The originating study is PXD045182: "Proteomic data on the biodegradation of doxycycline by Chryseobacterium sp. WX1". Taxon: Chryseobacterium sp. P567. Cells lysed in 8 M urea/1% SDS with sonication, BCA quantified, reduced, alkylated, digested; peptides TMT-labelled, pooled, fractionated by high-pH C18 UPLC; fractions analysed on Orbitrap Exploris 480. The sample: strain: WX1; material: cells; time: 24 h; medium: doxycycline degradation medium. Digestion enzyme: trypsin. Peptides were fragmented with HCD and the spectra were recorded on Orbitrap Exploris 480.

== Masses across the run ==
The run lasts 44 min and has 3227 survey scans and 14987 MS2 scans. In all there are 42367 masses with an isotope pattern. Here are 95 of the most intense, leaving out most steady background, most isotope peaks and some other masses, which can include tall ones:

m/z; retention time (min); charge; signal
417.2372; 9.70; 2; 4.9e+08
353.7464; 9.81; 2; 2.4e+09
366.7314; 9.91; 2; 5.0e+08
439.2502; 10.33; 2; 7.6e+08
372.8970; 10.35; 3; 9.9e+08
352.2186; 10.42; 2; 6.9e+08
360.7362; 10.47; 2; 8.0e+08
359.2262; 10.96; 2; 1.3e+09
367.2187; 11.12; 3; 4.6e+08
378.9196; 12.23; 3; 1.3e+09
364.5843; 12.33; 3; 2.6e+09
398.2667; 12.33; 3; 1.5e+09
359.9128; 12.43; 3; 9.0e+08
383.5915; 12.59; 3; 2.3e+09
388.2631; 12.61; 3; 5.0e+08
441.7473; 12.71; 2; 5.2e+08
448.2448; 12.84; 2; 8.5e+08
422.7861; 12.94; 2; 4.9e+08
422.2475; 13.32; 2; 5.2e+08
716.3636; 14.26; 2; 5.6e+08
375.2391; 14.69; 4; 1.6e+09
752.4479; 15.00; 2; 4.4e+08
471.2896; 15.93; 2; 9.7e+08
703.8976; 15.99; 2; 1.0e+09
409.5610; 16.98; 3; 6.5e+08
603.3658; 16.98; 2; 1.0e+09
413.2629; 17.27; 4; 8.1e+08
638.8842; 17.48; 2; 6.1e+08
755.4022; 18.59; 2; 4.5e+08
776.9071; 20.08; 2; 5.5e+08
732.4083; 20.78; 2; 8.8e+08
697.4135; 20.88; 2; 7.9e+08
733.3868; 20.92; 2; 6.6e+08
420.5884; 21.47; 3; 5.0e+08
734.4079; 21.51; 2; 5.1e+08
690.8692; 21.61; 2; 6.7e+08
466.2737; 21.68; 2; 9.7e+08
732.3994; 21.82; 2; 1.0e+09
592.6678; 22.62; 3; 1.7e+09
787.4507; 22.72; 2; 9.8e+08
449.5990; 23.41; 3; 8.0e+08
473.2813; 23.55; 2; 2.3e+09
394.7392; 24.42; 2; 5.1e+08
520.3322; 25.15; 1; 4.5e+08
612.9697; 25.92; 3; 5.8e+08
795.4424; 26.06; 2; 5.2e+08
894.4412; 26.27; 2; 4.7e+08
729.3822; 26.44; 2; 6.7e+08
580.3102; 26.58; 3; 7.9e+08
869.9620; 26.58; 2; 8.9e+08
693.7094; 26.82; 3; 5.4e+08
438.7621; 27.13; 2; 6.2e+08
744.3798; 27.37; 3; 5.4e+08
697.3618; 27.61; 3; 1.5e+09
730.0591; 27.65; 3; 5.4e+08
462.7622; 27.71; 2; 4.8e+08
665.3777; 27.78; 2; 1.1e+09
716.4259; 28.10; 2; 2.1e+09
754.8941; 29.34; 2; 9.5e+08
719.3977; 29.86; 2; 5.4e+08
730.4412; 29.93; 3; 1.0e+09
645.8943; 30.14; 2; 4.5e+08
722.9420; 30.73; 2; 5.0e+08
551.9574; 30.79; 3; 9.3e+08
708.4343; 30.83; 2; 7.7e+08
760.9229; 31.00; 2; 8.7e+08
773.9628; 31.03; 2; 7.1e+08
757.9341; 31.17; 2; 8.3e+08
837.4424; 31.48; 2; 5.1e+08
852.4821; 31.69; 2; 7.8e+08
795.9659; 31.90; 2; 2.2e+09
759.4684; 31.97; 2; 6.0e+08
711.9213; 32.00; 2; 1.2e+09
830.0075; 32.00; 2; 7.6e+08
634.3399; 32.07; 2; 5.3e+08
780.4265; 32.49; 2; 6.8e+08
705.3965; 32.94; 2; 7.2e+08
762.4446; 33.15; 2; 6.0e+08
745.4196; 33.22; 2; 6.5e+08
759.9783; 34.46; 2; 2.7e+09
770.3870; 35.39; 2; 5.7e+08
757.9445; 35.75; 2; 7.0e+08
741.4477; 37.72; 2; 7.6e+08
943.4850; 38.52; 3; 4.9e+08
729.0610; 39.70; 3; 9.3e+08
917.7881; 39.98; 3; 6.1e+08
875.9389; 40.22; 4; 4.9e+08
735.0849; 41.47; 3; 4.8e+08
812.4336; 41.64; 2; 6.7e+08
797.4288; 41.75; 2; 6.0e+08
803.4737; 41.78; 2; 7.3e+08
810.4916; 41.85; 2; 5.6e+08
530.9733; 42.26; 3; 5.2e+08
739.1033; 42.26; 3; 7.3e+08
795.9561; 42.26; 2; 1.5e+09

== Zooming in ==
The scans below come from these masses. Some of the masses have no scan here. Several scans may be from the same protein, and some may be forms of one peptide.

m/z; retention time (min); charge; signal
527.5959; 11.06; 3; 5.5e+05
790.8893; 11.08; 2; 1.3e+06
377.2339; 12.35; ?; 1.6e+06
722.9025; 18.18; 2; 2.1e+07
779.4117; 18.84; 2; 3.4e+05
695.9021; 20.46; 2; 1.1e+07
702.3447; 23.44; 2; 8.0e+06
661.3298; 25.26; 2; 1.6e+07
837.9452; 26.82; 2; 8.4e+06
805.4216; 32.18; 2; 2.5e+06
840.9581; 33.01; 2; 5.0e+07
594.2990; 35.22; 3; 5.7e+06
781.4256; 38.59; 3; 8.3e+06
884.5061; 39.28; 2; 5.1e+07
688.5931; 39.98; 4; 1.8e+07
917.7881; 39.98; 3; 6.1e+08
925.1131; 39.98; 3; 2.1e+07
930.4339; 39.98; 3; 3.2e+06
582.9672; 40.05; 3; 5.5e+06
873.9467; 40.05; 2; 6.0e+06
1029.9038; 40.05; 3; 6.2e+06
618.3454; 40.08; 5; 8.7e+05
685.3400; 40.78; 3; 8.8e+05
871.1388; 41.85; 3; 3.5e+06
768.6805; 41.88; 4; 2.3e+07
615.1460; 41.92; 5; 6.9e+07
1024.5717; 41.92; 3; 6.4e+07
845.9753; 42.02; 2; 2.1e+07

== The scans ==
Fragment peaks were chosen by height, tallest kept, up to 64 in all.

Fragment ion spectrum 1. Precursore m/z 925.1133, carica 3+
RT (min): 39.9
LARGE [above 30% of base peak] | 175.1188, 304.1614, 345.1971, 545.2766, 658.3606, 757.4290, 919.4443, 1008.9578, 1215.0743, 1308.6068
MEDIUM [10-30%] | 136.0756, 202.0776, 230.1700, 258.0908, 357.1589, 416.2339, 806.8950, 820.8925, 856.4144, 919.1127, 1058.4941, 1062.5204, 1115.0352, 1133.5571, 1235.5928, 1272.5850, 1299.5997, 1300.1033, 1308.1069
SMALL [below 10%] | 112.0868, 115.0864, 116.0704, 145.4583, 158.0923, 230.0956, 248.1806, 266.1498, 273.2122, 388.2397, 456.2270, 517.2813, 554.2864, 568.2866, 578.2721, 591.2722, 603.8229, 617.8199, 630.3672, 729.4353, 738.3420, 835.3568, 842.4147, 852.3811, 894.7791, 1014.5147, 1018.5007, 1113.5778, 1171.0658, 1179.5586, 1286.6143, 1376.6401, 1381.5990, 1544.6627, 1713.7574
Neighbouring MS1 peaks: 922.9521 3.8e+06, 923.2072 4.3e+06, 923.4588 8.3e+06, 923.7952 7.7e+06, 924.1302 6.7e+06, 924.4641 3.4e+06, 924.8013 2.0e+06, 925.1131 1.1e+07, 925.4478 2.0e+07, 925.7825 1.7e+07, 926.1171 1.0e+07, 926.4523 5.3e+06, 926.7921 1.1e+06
Proposed sequence: [TMT6plex]-DAELVPC[Carbamidomethyl]VVYGGEAPLNFSAEER with a sodium ion in place of a proton (+21.982 Da) (unlocalised)
Reliability: 90%
Runners-up: none in contention
Assigned peaks: 112.0868 R-17 immonium; 136.0756 Y immonium; 158.0923 y1-17; 175.1188 y1; 230.0956 int(PC[Carbamidomethyl]-28); 230.1700 whole tag; 258.0908 int(PC[Carbamidomethyl]); 304.1614 y2; 345.1971 b1; 357.1589 int(VPC[Carbamidomethyl]); 388.2397 a2; 416.2339 b2; 456.2270 int(VPC[Carbamidomethyl]V); 517.2813 a3; 545.2766 b3; 591.2722 y5; 630.3672 a4; 658.3606 b4; 729.4353 a5; 738.3420 y6; 757.4290 b5; 835.3568 y7-17; 852.3811 y7; 919.1127 precursor-18^3; 919.4443 precursor-17^3; 1008.9578 y18^2; 1014.5147 b7; 1058.4941 y19^2; 1062.5204 y9; 1113.5778 b8; 1115.0352 y20^2; 1133.5571 y10; 1179.5586 y21^2; 1215.0743 y22^2; 1381.5990 y13-17; 1544.6627 y14-17

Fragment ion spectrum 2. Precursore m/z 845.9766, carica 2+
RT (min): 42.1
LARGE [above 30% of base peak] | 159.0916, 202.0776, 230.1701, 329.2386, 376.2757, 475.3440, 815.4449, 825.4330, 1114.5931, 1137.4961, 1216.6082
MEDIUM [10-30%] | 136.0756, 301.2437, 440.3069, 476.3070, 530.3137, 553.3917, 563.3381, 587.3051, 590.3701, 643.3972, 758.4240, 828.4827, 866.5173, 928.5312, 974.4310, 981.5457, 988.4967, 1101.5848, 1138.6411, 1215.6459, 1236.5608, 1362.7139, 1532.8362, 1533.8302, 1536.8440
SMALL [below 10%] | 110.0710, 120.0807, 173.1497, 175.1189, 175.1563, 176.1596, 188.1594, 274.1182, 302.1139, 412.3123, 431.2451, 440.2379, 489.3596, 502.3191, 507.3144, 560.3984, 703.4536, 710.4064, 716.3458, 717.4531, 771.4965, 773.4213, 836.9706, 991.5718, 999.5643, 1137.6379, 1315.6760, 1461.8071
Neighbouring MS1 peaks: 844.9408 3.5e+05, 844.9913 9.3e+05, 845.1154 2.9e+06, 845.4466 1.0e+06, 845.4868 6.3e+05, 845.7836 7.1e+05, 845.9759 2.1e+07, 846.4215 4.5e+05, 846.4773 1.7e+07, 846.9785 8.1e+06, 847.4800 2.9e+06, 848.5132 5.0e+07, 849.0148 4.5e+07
Proposed sequence: [TMT6plex]-VFSFDYIDVK[TMT6plex]
Reliability: 99%
Runners-up: none in contention
Assigned peaks: 120.0807 F immonium; 136.0756 Y immonium; 230.1701 whole tag; 301.2437 a1; 329.2386 b1; 376.2757 y1; 475.3440 y2; 476.3070 b2; 563.3381 b3; 590.3701 y3; 703.4536 y4; 710.4064 b4; 825.4330 b5; 836.9706 precursor-18^2; 866.5173 y5; 981.5457 y6; 988.4967 b6; 1101.5848 b7; 1215.6459 y8; 1216.6082 b8; 1315.6760 b9; 1362.7139 y9

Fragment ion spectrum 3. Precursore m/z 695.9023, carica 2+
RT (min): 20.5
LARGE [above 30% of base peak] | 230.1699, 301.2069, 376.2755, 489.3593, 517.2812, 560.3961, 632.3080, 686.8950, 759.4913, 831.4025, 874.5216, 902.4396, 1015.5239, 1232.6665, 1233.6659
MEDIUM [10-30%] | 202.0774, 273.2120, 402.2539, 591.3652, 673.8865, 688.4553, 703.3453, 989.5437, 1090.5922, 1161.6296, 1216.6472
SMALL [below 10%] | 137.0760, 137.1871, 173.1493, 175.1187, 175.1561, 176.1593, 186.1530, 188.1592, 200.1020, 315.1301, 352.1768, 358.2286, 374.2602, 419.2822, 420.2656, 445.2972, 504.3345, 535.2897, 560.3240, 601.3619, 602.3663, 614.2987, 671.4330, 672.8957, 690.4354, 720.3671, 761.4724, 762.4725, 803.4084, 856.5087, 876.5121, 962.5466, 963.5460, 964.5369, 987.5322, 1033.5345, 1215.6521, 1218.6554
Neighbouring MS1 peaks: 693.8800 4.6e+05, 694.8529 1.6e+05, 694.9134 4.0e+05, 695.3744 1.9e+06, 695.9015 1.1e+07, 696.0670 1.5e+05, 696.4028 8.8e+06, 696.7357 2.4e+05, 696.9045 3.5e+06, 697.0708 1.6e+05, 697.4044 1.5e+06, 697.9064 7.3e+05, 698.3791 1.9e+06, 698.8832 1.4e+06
Proposed sequence: [TMT6plex]-ATDN[Deamidated]AQALK[TMT6plex]
Reliability: 99%
Runners-up: none in contention
Assigned peaks: 200.1020 int(AQ); 230.1699 whole tag; 273.2120 a1; 301.2069 b1; 315.1301 int(N[Deamidated]AQ); 374.2602 a2; 376.2755 y1; 402.2539 b2; 489.3593 y2; 517.2812 b3; 560.3961 y3; 614.2987 b4-18; 632.3080 b4; 671.4330 y4-17; 686.8950 precursor-18^2; 688.4553 y4; 703.3453 b5; 759.4913 y5; 803.4084 a6; 831.4025 b6; 874.5216 y6; 902.4396 b7; 987.5322 a8; 989.5437 y7; 1015.5239 b8; 1090.5922 y8

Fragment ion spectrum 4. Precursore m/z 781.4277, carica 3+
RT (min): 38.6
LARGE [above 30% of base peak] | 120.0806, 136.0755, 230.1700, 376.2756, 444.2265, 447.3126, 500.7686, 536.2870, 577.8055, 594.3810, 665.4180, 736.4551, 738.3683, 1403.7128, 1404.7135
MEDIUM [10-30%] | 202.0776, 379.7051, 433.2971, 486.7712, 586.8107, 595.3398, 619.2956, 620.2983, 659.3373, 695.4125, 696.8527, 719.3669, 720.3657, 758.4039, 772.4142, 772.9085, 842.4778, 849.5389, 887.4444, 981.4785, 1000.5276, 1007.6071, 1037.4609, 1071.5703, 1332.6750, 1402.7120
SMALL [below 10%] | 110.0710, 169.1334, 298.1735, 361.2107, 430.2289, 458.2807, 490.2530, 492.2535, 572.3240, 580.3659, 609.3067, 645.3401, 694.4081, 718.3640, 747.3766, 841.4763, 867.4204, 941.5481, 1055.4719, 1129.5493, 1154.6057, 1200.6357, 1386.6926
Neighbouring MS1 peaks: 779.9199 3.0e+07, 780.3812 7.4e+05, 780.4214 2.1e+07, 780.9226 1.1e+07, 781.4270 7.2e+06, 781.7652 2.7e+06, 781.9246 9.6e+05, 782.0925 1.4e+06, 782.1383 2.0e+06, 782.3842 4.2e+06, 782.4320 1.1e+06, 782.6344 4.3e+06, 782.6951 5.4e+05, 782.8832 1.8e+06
Proposed sequence: [TMT6plex]-VEHYEIATYGTLAAFAK[TMT6plex]
Reliability: 99%
Runners-up: none in contention
Assigned peaks: 110.0710 H immonium; 120.0806 F immonium; 136.0755 Y immonium; 230.1700 whole tag; 298.1735 b3^2; 376.2756 y1; 379.7051 b4^2; 444.2265 b5^2; 447.3126 y2; 458.2807 b2; 500.7686 b6^2; 536.2870 b7^2; 577.8055 b8-18^2; 586.8107 b8^2; 594.3810 y3; 595.3398 b3; 659.3373 b9-18^2; 665.4180 y4; 696.8527 b10^2; 736.4551 y5; 738.3683 b11-18^2; 747.3766 b11^2; 758.4039 b4; 849.5389 y6; 887.4444 b5; 1000.5276 b6; 1007.6071 y8; 1071.5703 b7; 1154.6057 b8-18

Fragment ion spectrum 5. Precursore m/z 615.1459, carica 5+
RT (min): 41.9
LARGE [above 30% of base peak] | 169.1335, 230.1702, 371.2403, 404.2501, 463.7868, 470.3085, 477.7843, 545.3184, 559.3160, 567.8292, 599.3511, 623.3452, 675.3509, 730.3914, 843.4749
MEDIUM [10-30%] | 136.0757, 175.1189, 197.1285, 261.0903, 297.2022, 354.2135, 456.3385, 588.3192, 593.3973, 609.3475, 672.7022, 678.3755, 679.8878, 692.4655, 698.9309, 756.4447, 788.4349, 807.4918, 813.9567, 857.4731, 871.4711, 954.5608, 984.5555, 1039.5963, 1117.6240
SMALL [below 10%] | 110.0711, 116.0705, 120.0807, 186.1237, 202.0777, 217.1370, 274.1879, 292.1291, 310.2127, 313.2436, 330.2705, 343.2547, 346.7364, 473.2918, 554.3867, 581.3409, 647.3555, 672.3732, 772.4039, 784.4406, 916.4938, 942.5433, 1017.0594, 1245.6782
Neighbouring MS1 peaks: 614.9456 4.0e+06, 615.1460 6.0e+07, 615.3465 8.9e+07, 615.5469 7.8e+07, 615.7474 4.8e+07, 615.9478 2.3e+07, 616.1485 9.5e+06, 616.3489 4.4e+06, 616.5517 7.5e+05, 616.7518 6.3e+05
Proposed sequence: [TMT6plex]-ILHVDFYQLSDDK[TMT6plex]PVIMEVPVR
Reliability: 99%
Runners-up: none in contention
Assigned peaks: 110.0711 H immonium; 120.0807 F immonium; 136.0757 Y immonium; 169.1335 int(PV-28); 175.1189 y1; 186.1237 y3^2; 197.1285 int(PV); 230.1702 whole tag; 261.0903 int(ME); 274.1879 y2; 292.1291 int(YQ); 297.2022 b3^2; 310.2127 int(PVI); 343.2547 b1; 346.7364 b4^2; 354.2135 y3-17; 371.2403 y3; 404.2501 b5^2; 456.3385 b2; 470.3085 y4; 473.2918 int(DK[TMT6plex]); 477.7843 b6^2; 554.3867 int(K[TMT6plex]PV); 559.3160 b7^2; 581.3409 y5-18; 588.3192 int(DDK[TMT6plex]); 593.3973 b3; 599.3511 y5; 623.3452 b8^2; 675.3509 int(SDDK[TMT6plex]); 678.3755 b13^3; 679.8878 b9^2; 692.4655 b4; 698.9309 y10^2; 730.3914 y6; 756.4447 y11^2; 772.4039 b11-17^2; 807.4918 b5; 813.9567 y12^2; 843.4749 y7; 857.4731 y13^2; 942.5433 y8; 954.5608 b6; 1017.0594 b13^2; 1039.5963 y9; 1117.6240 b7; 1245.6782 b8

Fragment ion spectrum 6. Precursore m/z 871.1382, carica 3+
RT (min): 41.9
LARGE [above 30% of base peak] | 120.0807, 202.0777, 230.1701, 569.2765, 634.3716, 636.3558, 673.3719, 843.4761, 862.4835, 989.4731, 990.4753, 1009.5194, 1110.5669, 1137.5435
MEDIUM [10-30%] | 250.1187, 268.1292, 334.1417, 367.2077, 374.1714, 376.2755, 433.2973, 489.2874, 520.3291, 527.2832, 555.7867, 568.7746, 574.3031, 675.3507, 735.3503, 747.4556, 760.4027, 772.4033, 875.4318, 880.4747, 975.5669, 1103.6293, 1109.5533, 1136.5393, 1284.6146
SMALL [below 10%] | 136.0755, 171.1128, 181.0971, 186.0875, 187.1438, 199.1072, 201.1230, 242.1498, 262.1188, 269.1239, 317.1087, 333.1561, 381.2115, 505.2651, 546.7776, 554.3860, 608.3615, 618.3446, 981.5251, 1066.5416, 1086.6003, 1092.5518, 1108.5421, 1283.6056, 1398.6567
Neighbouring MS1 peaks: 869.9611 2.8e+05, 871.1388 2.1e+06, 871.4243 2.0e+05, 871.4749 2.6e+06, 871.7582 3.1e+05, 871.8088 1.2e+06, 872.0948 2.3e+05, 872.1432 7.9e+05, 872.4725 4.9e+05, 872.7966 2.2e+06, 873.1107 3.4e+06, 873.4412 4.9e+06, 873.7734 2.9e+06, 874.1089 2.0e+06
Proposed sequence: [TMT6plex]-ASTFPFETPTSLQLDINSGK[TMT6plex]
Reliability: 99%
Runners-up: none in contention
Assigned peaks: 120.0807 F immonium; 171.1128 int(TP-28); 181.0971 int(TP-18); 199.1072 int(TP); 201.1230 int(SL); 230.1701 whole tag; 242.1498 int(LQ); 374.1714 int(PFE); 376.2755 y1; 433.2973 y2; 489.2874 b3; 520.3291 y3; 527.2832 int(PTSLQ); 608.3615 a4; 618.3446 b4-18; 634.3716 y4; 636.3558 b4; 747.4556 y5; 862.4835 y6; 880.4747 b6; 975.5669 y7; 981.5251 a7; 1009.5194 b7; 1086.6003 y8-17; 1092.5518 b8-18; 1103.6293 y8; 1110.5669 b8

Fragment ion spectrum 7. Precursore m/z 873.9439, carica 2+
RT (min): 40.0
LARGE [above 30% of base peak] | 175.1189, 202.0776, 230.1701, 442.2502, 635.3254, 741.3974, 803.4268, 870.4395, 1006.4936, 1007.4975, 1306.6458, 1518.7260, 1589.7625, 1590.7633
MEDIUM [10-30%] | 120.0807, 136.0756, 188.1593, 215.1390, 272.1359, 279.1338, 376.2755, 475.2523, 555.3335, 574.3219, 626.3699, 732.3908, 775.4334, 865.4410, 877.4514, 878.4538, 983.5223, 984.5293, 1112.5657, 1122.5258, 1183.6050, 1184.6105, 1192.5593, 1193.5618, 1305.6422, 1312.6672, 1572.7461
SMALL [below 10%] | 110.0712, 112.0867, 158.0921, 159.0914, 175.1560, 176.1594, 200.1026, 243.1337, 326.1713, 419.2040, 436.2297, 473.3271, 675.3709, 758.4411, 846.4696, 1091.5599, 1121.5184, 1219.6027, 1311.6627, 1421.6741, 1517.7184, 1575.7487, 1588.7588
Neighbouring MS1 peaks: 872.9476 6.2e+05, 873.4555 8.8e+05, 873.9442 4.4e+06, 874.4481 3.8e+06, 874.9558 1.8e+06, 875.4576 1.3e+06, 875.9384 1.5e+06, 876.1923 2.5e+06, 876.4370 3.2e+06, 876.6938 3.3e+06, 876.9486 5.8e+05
Proposed sequence: [TMT6plex]-PDLADELEAQFNR
Reliability: 99%
Runners-up: none in contention
Assigned peaks: 112.0867 R-17 immonium; 120.0807 F immonium; 158.0921 y1-17; 175.1189 y1; 200.1026 int(AQ); 215.1390 int(EL-28); 230.1701 whole tag; 243.1337 int(EL); 272.1359 y2-17; 419.2040 y3-17; 436.2297 y3; 442.2502 b2; 555.3335 b3; 626.3699 b4; 635.3254 y5; 741.3974 b5; 870.4395 b6; 877.4514 y7; 878.4538 y7 M+1; 983.5223 b7; 984.5293 b7 M+1; 1006.4936 y8; 1007.4975 y8 M+1; 1112.5657 b8; 1121.5184 y9; 1183.6050 b9; 1184.6105 b9 M+1; 1192.5593 y10; 1305.6422 y11; 1311.6627 b10

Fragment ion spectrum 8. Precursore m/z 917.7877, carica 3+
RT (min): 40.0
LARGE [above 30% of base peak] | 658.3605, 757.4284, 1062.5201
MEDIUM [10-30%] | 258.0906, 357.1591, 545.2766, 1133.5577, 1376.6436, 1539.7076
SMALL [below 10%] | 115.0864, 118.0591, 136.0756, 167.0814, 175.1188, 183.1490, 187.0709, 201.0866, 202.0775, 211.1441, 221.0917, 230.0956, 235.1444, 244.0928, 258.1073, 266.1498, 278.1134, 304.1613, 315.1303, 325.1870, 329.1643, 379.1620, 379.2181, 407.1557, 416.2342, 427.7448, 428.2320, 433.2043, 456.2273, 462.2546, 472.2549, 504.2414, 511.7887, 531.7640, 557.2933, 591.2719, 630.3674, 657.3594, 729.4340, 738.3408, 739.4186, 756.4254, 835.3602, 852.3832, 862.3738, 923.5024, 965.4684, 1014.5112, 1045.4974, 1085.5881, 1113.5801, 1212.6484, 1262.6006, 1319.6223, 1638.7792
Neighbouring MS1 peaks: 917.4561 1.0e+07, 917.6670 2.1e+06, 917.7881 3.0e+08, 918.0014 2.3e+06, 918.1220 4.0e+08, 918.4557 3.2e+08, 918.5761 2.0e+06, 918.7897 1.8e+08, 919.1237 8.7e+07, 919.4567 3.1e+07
Against scan 1, this peptide measures about 21.98 Da lighter. Recurring here: that scan's b8, y1, y2, y5, y6, y7, y9 and y10.
Proposed sequence: [TMT6plex]-DAELVPC[Carbamidomethyl]VVYGGEAPLNFSAEER
Reliability: 99%
Runners-up: none in contention
Assigned peaks: 136.0756 Y immonium; 175.1188 y1; 183.1490 int(PL-28); 187.0709 int(GE); 201.0866 int(AE); 211.1441 int(PL); 221.0917 int(YG); 230.0956 int(PC[Carbamidomethyl]-28); 244.0928 int(GGE); 258.0906 int(PC[Carbamidomethyl]); 258.1073 int(GEA); 278.1134 int(YGG); 304.1613 y2; 315.1303 int(GGEA); 325.1870 int(PLN); 357.1591 int(VPC[Carbamidomethyl]); 407.1557 int(YGGE); 416.2342 b2; 433.2043 y3; 456.2273 int(VPC[Carbamidomethyl]V); 472.2549 int(PLNF); 504.2414 y4; 531.7640 y9^2; 545.2766 b3; 591.2719 y5; 630.3674 a4; 658.3605 b4; 729.4340 a5; 738.3408 y6; 739.4186 b5-18; 757.4284 b5; 835.3602 y7-17; 852.3832 y7; 965.4684 y8; 1014.5112 b7; 1045.4974 y9-17; 1062.5201 y9; 1085.5881 a8; 1113.5801 b8; 1133.5577 y10; 1212.6484 b9; 1262.6006 y11; 1319.6223 y12; 1376.6436 y13; 1539.7076 y14; 1638.7792 y15

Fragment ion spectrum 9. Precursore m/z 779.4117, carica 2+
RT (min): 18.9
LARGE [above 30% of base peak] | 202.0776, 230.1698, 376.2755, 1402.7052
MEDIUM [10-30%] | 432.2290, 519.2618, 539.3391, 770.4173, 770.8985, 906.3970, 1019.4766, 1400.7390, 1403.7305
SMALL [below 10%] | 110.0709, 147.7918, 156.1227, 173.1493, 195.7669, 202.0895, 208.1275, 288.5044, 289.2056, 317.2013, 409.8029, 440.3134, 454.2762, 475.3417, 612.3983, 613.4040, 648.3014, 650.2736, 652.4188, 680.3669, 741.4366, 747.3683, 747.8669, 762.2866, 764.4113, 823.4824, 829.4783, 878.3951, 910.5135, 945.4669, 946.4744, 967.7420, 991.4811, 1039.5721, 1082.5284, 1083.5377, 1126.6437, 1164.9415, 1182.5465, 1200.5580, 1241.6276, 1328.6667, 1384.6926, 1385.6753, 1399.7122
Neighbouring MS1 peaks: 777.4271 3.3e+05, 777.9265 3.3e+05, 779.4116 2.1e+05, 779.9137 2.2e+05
Proposed sequence: [TMT6plex]-SSDESGNIYK[TMT6plex]
Reliability: 98%
Runners-up: none in contention
Assigned peaks: 230.1698 whole tag; 289.2056 a1; 317.2013 b1; 376.2755 y1; 519.2618 b3; 539.3391 y2; 648.3014 b4; 652.4188 y3; 770.4173 precursor-18^2; 770.8985 precursor-17^2; 823.4824 y5; 906.3970 b7; 910.5135 y6; 991.4811 a8; 1019.4766 b8; 1039.5721 y7; 1182.5465 b9; 1241.6276 y9

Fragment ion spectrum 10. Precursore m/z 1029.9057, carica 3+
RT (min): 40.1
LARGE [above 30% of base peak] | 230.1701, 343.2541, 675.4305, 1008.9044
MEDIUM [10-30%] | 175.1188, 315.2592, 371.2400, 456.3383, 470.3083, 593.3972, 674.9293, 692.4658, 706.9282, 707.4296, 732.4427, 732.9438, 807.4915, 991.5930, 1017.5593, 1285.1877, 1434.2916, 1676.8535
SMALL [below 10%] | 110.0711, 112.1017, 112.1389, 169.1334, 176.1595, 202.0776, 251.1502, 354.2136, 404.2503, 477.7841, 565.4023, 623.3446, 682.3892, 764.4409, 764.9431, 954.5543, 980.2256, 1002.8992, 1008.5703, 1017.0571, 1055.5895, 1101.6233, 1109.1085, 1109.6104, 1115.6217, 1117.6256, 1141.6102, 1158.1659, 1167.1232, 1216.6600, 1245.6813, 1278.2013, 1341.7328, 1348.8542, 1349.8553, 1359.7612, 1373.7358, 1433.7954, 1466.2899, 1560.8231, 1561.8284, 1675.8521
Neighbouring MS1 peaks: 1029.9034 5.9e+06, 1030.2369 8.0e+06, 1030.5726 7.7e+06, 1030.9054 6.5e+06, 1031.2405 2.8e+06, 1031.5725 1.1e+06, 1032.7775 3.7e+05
Compared with scan 5, the neutral mass is about 16.00 Da heavier. The peaks in common include that scan's b6^2, b7, b8, b8^2, b13^2, y1, y3 and y4. Shifted by that mass, divided by the ion's charge: scan 5's y9 to 1055.5895, y10^2 to 706.9282, y11^2 to 764.4409.
Proposed sequence: [TMT6plex]-ILHVDFYQLSDDK[TMT6plex]PVIM[Oxidation]EVPVR
Reliability: 99%
Runners-up: none in contention
Assigned peaks: 110.0711 H immonium; 175.1188 y1; 230.1701 whole tag; 315.2592 a1; 343.2541 b1; 354.2136 y3-17; 371.2400 y3; 404.2503 b5^2; 456.3383 b2; 470.3083 y4; 477.7841 b6^2; 565.4023 a3; 593.3972 b3; 623.3446 b8^2; 674.9293 y10-64^2; 675.4305 y10-64^2 M+1; 682.3892 y6-64; 692.4658 b4; 706.9282 y10^2; 707.4296 y10^2 M+1; 732.4427 y11-64^2; 732.9438 y11-64^2 M+1; 764.4409 y11^2; 764.9431 y11^2 M+1; 807.4915 b5; 954.5543 b6; 991.5930 y9-64; 1008.5703 precursor-64^3; 1017.0571 b13^2; 1017.5593 b13^2 M+1; 1055.5895 y9; 1117.6256 b7; 1245.6813 b8; 1341.7328 b9-17; 1348.8542 y10-64; 1349.8553 y10-64 M+1; 1560.8231 b11; 1561.8284 b11 M+1; 1675.8521 b12; 1676.8535 b12 M+1

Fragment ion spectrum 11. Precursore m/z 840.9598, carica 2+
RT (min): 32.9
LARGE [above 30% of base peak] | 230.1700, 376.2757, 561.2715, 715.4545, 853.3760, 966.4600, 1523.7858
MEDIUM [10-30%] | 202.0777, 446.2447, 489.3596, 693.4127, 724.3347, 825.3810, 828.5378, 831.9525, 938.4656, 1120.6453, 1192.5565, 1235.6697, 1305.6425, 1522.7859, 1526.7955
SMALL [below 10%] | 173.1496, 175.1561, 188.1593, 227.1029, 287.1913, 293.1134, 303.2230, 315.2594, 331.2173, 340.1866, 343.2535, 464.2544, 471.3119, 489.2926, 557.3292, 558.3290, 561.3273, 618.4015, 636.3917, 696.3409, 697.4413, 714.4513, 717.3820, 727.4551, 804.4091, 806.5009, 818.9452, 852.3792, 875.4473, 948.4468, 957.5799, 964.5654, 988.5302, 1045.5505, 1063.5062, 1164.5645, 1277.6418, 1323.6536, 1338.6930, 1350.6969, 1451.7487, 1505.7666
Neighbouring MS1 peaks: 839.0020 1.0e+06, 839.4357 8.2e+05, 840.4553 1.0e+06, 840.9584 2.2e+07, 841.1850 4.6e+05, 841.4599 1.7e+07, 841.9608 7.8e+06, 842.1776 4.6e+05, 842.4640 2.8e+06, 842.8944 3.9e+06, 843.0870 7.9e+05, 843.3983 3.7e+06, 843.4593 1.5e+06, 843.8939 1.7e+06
Proposed sequence: [TMT6plex]-TDDYELPEIK[TMT6plex]
Reliability: 99%
Runners-up: none in contention
Assigned peaks: 227.1029 int(PE); 230.1700 whole tag; 293.1134 int(YE); 303.2230 a1; 331.2173 b1; 340.1866 int(ELP); 376.2757 y1; 446.2447 b2; 489.3596 y2; 561.2715 b3; 618.4015 y3; 696.3409 a4; 697.4413 y4-18; 715.4545 y4; 724.3347 b4; 825.3810 a5; 828.5378 y5; 831.9525 precursor-18^2; 853.3760 b5; 938.4656 a6; 948.4468 b6-18; 957.5799 y6; 966.4600 b6; 1063.5062 b7; 1120.6453 y7; 1164.5645 a8; 1192.5565 b8; 1235.6697 y8; 1277.6418 a9; 1305.6425 b9; 1350.6969 y9

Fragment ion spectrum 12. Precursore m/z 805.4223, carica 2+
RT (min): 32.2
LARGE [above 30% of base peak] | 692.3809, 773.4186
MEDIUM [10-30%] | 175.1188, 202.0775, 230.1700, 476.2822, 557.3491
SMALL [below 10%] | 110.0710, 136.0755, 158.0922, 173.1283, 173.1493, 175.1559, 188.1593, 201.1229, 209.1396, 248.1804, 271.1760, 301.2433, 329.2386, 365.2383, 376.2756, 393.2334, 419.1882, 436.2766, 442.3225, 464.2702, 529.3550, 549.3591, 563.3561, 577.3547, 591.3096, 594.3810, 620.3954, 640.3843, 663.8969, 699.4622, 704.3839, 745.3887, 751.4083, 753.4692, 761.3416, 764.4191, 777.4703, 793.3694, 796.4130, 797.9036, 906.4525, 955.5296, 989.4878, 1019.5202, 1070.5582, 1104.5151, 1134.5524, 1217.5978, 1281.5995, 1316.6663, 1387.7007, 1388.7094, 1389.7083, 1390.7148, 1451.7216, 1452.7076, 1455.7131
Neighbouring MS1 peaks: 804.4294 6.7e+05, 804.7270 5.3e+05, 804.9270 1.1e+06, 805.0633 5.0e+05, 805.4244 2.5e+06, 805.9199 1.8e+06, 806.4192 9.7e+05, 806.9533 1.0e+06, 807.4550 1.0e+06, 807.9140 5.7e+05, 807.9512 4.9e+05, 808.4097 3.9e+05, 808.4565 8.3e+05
Proposed sequence: [TMT6plex]-VLDM[Oxidation]ISDDTSLR
Reliability: 99%
Runners-up: none in contention
Assigned peaks: 158.0922 y1-17; 175.1188 y1; 230.1700 whole tag; 271.1760 y2-17; 301.2433 a1; 329.2386 b1; 442.3225 b2; 476.2822 y4; 529.3550 a3; 557.3491 b3; 591.3096 y5; 640.3843 b4-64; 704.3839 b4; 753.4692 b5-64; 773.4186 precursor-64^2; 793.3694 y7; 796.4130 precursor-18^2; 906.4525 y8; 955.5296 b7-64; 989.4878 y9-64; 1019.5202 b7; 1070.5582 b8-64; 1104.5151 y10-64; 1134.5524 b8; 1217.5978 b9-18; 1281.5995 y11

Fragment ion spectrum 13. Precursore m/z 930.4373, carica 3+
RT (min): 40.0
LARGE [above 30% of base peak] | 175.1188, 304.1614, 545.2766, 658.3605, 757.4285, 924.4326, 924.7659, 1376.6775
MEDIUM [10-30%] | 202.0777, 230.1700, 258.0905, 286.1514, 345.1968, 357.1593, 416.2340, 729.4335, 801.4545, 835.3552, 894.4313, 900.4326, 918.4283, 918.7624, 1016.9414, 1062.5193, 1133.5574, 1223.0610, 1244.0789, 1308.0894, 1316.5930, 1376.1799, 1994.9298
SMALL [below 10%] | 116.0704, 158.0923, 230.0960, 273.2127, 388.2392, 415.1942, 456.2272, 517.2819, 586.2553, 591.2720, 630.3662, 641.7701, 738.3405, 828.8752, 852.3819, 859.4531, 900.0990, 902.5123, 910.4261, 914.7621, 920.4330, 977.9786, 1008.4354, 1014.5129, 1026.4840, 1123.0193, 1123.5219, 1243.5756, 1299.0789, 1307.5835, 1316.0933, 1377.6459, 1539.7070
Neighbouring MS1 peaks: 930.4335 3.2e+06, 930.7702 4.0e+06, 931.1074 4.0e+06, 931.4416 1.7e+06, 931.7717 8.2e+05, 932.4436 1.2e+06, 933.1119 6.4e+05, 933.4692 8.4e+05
Relative to scan 8, this peptide measures about 37.95 Da heavier. Shared peaks include scan 8's b7, y1, y2, y5, y6, y7, y9 and y10.
Proposed sequence: [TMT6plex]-DAELVPC[Carbamidomethyl]VVYGGEAPLNFSAEER with a calcium ion in place of two protons (+37.947 Da); the site is not settled
Reliability: 90%
Runners-up: none in contention
Assigned peaks: 158.0923 y1-17; 175.1188 y1; 230.0960 int(PC[Carbamidomethyl]-28); 230.1700 whole tag; 258.0905 int(PC[Carbamidomethyl]); 286.1514 y2-18; 304.1614 y2; 345.1968 b1; 357.1593 int(VPC[Carbamidomethyl]); 388.2392 a2; 415.1942 y3-18; 416.2340 b2; 456.2272 int(VPC[Carbamidomethyl]V); 517.2819 a3; 545.2766 b3; 591.2720 y5; 630.3662 a4; 641.7701 y11-18^2; 658.3605 b4; 729.4335 a5; 738.3405 y6; 757.4285 b5; 835.3552 y7-17; 852.3819 y7; 924.4326 precursor-18^3; 924.7659 precursor-17^3; 1008.4354 y18-17^2; 1014.5129 b7; 1016.9414 y18^2; 1062.5193 y9; 1123.0193 y20^2; 1123.5219 y20^2 M+1; 1133.5574 y10; 1223.0610 y22^2

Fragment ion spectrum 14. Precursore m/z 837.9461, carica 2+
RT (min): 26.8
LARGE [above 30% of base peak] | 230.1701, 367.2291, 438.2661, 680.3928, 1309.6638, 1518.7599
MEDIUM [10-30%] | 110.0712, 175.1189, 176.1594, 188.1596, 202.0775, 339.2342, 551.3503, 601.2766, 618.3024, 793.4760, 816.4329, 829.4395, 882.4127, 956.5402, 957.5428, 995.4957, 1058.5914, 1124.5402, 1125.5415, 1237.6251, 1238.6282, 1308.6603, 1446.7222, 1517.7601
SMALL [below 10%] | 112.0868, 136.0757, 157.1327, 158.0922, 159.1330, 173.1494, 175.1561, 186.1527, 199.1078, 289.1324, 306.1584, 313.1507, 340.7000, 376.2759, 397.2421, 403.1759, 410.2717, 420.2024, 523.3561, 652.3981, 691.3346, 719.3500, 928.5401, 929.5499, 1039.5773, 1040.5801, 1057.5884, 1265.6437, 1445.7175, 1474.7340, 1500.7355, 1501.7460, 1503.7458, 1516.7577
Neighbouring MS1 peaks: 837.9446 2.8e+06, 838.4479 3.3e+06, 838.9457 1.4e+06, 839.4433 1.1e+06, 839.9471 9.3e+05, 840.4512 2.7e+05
Proposed sequence: [TMT6plex]-HALELYTPTNMR
Reliability: 99%
Runners-up: none in contention
Assigned peaks: 110.0712 H immonium; 112.0868 R-17 immonium; 136.0757 Y immonium; 158.0922 y1-17; 175.1189 y1; 199.1078 int(TP); 230.1701 whole tag; 289.1324 y2-17; 306.1584 y2; 313.1507 int(PTN); 339.2342 a1; 367.2291 b1; 403.1759 y3-17; 410.2717 a2; 420.2024 y3; 438.2661 b2; 523.3561 a3; 551.3503 b3; 601.2766 y5-17; 618.3024 y5; 652.3981 a4; 680.3928 b4; 719.3500 y6; 793.4760 b5; 829.4395 precursor-17^2; 882.4127 y7; 928.5401 a6; 956.5402 b6; 957.5428 b6 M+1; 995.4957 y8; 1039.5773 b7-18; 1040.5801 b7-18 M+1; 1057.5884 b7; 1058.5914 b7 M+1; 1124.5402 y9; 1237.6251 y10; 1308.6603 y11

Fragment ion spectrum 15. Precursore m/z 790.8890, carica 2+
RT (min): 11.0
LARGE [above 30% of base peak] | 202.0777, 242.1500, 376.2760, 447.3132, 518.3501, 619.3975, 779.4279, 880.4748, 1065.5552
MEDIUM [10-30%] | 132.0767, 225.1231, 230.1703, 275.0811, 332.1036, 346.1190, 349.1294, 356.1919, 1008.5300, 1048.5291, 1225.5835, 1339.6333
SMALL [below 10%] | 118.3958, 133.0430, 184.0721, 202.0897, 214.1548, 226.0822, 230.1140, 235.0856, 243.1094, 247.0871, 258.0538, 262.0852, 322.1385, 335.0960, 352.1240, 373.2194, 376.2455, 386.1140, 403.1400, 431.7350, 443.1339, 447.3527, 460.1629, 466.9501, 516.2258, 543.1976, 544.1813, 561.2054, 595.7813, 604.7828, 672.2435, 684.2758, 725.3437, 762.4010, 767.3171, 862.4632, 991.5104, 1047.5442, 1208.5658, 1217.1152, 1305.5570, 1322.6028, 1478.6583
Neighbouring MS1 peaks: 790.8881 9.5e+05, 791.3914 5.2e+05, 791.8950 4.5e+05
Proposed sequence: LQNC[Carbamidomethyl]GQTC[Carbamidomethyl]TAAK[TMT6plex]
Reliability: 99%
Runners-up: none in contention
Assigned peaks: 133.0430 C(cam) immonium; 214.1548 a2; 225.1231 b2-17; 230.1140 int(QT); 230.1703 whole tag; 242.1500 b2; 243.1094 int(QN); 247.0871 int(NC[Carbamidomethyl]-28); 262.0852 int(TC[Carbamidomethyl]); 275.0811 int(NC[Carbamidomethyl]); 332.1036 int(NC[Carbamidomethyl]G); 346.1190 int(C[Carbamidomethyl]GQ); 356.1919 b3; 376.2760 y1; 403.1400 int(QNC[Carbamidomethyl]); 431.7350 y6-18^2; 447.3132 y2; 460.1629 int(QNC[Carbamidomethyl]G); 516.2258 b4; 518.3501 y3; 604.7828 y9-17^2; 619.3975 y4; 684.2758 b6-17; 725.3437 y11-18^2; 762.4010 y5-17; 779.4279 y5; 862.4632 y6-18; 880.4748 y6; 991.5104 y7-17; 1008.5300 y7; 1047.5442 y8-18; 1048.5291 y8-17; 1065.5552 y8; 1208.5658 y9-17; 1225.5835 y9; 1322.6028 y10-17; 1339.6333 y10

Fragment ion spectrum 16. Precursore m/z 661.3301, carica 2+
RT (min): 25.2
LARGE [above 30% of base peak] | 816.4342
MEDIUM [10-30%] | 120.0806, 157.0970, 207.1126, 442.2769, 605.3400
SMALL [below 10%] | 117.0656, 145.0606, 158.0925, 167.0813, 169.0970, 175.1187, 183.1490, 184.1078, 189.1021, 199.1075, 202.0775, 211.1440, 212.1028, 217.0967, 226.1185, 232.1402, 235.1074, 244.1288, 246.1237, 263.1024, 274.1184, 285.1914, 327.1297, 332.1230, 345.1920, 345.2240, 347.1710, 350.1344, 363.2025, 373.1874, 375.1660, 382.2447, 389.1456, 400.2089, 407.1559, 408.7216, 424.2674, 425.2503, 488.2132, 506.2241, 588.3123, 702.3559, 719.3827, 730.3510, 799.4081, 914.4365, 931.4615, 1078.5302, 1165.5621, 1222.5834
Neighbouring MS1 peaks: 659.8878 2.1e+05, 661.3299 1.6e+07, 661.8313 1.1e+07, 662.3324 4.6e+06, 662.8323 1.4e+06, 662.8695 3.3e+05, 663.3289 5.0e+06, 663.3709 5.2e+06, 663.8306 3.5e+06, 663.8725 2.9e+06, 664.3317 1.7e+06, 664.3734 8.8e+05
Proposed sequence: VGSFDPNYPIGR
Reliability: 99%
Runners-up: none in contention
Assigned peaks: 117.0656 int(GS-28); 120.0806 F immonium; 145.0606 int(GS); 157.0970 b2; 158.0925 y1-17; 175.1187 y1; 183.1490 int(PI-28); 184.1078 int(PN-28); 207.1126 int(SF-28); 211.1440 int(PI); 212.1028 int(PN); 217.0967 int(SF-18); 226.1185 b3-18; 232.1402 y2; 235.1074 int(SF); 244.1288 b3; 263.1024 int(FD); 327.1297 int(DPN); 332.1230 int(SFD-18); 345.2240 y3; 350.1344 int(SFD); 373.1874 b4-18; 375.1660 int(PNY); 400.2089 y7-17^2; 407.1559 int(GSFD); 408.7216 y7^2; 424.2674 y4-18; 425.2503 y4-17; 442.2769 y4; 488.2132 b5-18; 506.2241 b5; 588.3123 y5-17; 605.3400 y5; 702.3559 y6-17; 719.3827 y6; 799.4081 y7-17; 816.4342 y7; 914.4365 y8-17; 931.4615 y8; 1078.5302 y9; 1165.5621 y10; 1222.5834 y11

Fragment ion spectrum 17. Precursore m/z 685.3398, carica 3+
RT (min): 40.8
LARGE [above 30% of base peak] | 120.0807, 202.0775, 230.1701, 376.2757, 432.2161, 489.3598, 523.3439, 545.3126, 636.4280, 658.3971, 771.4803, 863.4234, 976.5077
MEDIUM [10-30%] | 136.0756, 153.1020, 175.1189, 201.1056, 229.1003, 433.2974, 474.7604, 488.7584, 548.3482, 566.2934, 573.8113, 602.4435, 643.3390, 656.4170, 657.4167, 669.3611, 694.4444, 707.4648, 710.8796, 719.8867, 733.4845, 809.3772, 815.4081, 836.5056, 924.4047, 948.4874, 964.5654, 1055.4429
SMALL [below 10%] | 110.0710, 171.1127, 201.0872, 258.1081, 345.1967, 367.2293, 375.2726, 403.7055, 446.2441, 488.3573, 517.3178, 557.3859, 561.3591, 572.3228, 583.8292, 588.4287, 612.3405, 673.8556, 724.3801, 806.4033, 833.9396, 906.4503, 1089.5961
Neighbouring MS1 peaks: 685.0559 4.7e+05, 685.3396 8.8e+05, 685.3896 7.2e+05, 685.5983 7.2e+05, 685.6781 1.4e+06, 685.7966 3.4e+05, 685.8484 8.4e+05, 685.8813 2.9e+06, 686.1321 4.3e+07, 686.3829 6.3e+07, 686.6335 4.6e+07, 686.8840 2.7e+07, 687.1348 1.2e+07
Proposed sequence: [TMT6plex]-DTVLLPMMN[Deamidated]GADIYDR
Reliability: 99%
Runners-up: none in contention
Assigned peaks: 136.0756 Y immonium; 175.1189 y1; 230.1701 whole tag; 345.1967 b1; 446.2441 b2; 517.3178 a3; 545.3126 b3; 566.2934 y4; 658.3971 b4; 771.4803 b5; 809.3772 y7; 924.4047 y8; 1055.4429 y9

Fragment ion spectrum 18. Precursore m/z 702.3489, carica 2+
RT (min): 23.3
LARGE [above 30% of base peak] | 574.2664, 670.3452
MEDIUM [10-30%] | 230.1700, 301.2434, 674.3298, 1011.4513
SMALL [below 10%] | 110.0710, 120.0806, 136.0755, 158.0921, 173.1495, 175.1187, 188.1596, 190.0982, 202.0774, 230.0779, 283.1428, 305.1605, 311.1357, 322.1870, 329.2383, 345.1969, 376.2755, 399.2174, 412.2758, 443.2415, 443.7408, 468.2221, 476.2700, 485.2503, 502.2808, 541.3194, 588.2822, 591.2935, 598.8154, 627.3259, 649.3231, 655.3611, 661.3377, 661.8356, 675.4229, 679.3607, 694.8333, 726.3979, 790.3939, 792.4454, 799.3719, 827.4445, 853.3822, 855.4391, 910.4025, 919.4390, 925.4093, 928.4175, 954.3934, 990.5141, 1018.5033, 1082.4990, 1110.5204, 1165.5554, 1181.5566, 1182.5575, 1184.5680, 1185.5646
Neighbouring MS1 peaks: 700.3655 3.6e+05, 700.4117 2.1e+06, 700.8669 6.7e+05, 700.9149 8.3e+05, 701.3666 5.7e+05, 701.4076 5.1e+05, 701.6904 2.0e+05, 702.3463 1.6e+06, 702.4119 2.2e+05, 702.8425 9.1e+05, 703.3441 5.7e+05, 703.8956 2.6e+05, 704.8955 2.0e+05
Proposed sequence: [TMT6plex]-VM[Oxidation]ENAEYFR
Reliability: 90%
Runners-up: none in contention
Assigned peaks: 120.0806 F immonium; 136.0755 Y immonium; 158.0921 y1-17; 175.1187 y1; 230.1700 whole tag; 301.2434 a1; 305.1605 y2-17; 322.1870 y2; 329.2383 b1; 412.2758 b2-64; 468.2221 y3-17; 476.2700 b2; 485.2503 y3; 541.3194 b3-64; 655.3611 b4-64; 670.3452 precursor-64^2; 726.3979 b5-64; 790.3939 b5; 799.3719 y6; 855.4391 b6-64; 910.4025 y7-18; 919.4390 b6; 928.4175 y7; 1011.4513 y8-64; 1018.5033 b7-64; 1082.4990 b7

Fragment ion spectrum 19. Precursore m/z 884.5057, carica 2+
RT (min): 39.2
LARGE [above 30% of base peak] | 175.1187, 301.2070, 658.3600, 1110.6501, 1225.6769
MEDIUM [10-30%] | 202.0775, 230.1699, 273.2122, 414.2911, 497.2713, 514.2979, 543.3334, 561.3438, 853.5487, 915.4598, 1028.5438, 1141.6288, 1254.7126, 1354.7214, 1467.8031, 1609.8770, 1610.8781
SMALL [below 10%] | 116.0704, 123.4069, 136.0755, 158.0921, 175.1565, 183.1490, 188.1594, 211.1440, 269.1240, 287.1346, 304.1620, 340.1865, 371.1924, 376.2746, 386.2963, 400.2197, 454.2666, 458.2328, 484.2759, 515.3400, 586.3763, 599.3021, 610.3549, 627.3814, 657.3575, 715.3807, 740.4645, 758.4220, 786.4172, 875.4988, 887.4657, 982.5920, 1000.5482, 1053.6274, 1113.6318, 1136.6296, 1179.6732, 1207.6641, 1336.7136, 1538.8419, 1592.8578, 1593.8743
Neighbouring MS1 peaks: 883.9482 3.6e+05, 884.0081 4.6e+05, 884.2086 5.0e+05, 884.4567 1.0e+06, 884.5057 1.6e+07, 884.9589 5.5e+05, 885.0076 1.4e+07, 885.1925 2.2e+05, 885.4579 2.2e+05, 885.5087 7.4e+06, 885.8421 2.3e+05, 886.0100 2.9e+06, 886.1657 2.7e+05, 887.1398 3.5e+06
Proposed sequence: [TMT6plex]-ALEN[Deamidated]GAEIIIPLER
Reliability: 99%
Runners-up: none in contention
Assigned peaks: 158.0921 y1-17; 175.1187 y1; 183.1490 int(IP-28); 211.1440 int(IP); 230.1699 whole tag; 273.2122 a1; 287.1346 y2-17; 301.2070 b1; 304.1620 y2; 340.1865 int(PLE); 371.1924 int(GAEI); 386.2963 a2; 400.2197 y3-17; 414.2911 b2; 497.2713 y4-17; 514.2979 y4; 515.3400 a3; 543.3334 b3; 610.3549 y5-17; 627.3814 y5; 658.3600 b4; 715.3807 b5; 740.4645 y6; 758.4220 a6; 786.4172 b6; 853.5487 y7; 875.4988 precursor-18^2; 887.4657 a7; 915.4598 b7; 982.5920 y8; 1000.5482 a8; 1028.5438 b8; 1053.6274 y9; 1110.6501 y10; 1113.6318 a9; 1141.6288 b9; 1207.6641 y11-18; 1225.6769 y11; 1254.7126 b10; 1336.7136 y12-18; 1354.7214 y12; 1467.8031 y13

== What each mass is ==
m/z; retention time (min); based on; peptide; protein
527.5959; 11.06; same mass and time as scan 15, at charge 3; LQNC[Carbamidomethyl]GQTC[Carbamidomethyl]TAAK[TMT6plex]; Aldehyde dehydrogenase family protein (A0AAD0YX26)
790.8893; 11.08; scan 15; LQNC[Carbamidomethyl]GQTC[Carbamidomethyl]TAAK[TMT6plex]; Aldehyde dehydrogenase family protein (A0AAD0YX26)
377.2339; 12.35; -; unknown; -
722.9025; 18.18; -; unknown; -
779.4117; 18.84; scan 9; [TMT6plex]-SSDESGNIYK[TMT6plex]; DUF5689 domain-containing protein (A0A411DR90)
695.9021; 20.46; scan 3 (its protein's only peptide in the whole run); [TMT6plex]-ATDN[Deamidated]AQALK[TMT6plex]; atpG (rests on one peptide)
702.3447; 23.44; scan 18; [TMT6plex]-VM[Oxidation]ENAEYFR; kbl
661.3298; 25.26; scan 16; VGSFDPNYPIGR; DUF5689 domain-containing protein (A0A411DR90)
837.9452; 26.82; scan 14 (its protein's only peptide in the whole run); [TMT6plex]-HALELYTPTNMR; murF (rests on one peptide)
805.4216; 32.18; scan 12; [TMT6plex]-VLDM[Oxidation]ISDDTSLR; kbl
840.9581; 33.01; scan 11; [TMT6plex]-TDDYELPEIK[TMT6plex]; DUF5689 domain-containing protein (A0A411DR90)
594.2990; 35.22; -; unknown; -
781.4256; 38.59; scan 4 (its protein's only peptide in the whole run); [TMT6plex]-VEHYEIATYGTLAAFAK[TMT6plex]; Ferritin-like domain-containing protein (A0A411DTP0) (rests on one peptide)
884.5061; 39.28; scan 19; [TMT6plex]-ALEN[Deamidated]GAEIIIPLER; Aldehyde dehydrogenase family protein (A0AAD0YX26)
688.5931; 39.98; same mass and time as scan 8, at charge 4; [TMT6plex]-DAELVPC[Carbamidomethyl]VVYGGEAPLNFSAEER; rplY
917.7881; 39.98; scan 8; [TMT6plex]-DAELVPC[Carbamidomethyl]VVYGGEAPLNFSAEER; rplY
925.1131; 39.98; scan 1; [TMT6plex]-DAELVPC[Carbamidomethyl]VVYGGEAPLNFSAEER and a sodium ion in place of a proton (+21.982 Da), position not fixed by the fragments; rplY
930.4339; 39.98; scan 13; [TMT6plex]-DAELVPC[Carbamidomethyl]VVYGGEAPLNFSAEER, carrying a calcium ion in place of two protons (+37.947 Da) at an undetermined site; rplY
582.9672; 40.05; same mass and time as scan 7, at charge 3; [TMT6plex]-PDLADELEAQFNR; Aldehyde dehydrogenase family protein (A0AAD0YX26)
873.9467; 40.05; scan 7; [TMT6plex]-PDLADELEAQFNR; Aldehyde dehydrogenase family protein (A0AAD0YX26)
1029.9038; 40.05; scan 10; [TMT6plex]-ILHVDFYQLSDDK[TMT6plex]PVIM[Oxidation]EVPVR; rplY
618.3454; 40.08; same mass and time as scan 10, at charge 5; [TMT6plex]-ILHVDFYQLSDDK[TMT6plex]PVIM[Oxidation]EVPVR; rplY
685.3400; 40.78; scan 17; [TMT6plex]-DTVLLPMMN[Deamidated]GADIYDR; 2-dehydropantoate 2-reductase (A0A411DSV1)
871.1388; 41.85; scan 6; [TMT6plex]-ASTFPFETPTSLQLDINSGK[TMT6plex]; 2-dehydropantoate 2-reductase (A0A411DSV1)
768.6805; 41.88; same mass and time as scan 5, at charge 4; [TMT6plex]-ILHVDFYQLSDDK[TMT6plex]PVIMEVPVR; rplY
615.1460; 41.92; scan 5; [TMT6plex]-ILHVDFYQLSDDK[TMT6plex]PVIMEVPVR; rplY
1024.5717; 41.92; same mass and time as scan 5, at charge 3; [TMT6plex]-ILHVDFYQLSDDK[TMT6plex]PVIMEVPVR; rplY
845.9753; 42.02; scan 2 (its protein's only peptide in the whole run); [TMT6plex]-VFSFDYIDVK[TMT6plex]; Spore protein YkvP/CgeB glycosyl transferase-like domain-containing protein (A0A411DHW5) (rests on one peptide)

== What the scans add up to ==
- Scans 1, 5, 8, 10 and 13: 2 peptides of Large ribosomal subunit protein bL25 (rplY, A0A1Z3W7D0, Chryseobacterium indologenes). These scans cover residues 24-46 and 85-106 of its 217 residues.
- Scans 6 and 17: 2 peptides of 2-dehydropantoate 2-reductase (EU348_20405, A0A411DSV1, Chryseobacterium indologenes). These scans cover residues 104-119 and 256-275 of its 317 residues.
- Scans 7, 15 and 19: 3 peptides of Aldehyde dehydrogenase family protein (EG352_12460, A0AAD0YX26, Chryseobacterium indologenes). These scans cover residues 234-245 and 286-312 of its 430 residues.
- Scans 9, 11 and 16: 3 peptides of DUF5689 domain-containing protein (EU348_17615, A0A411DR90, Chryseobacterium indologenes). These scans cover residues 25-34, 75-84 and 136-147 of its 468 residues.
- Scans 12 and 18: 2 peptides of 2-amino-3-ketobutyrate coenzyme A ligase (kbl, A0A0N1KTB3, Chryseobacterium indologenes). These scans cover residues 288-299 and 302-310 of its 398 residues.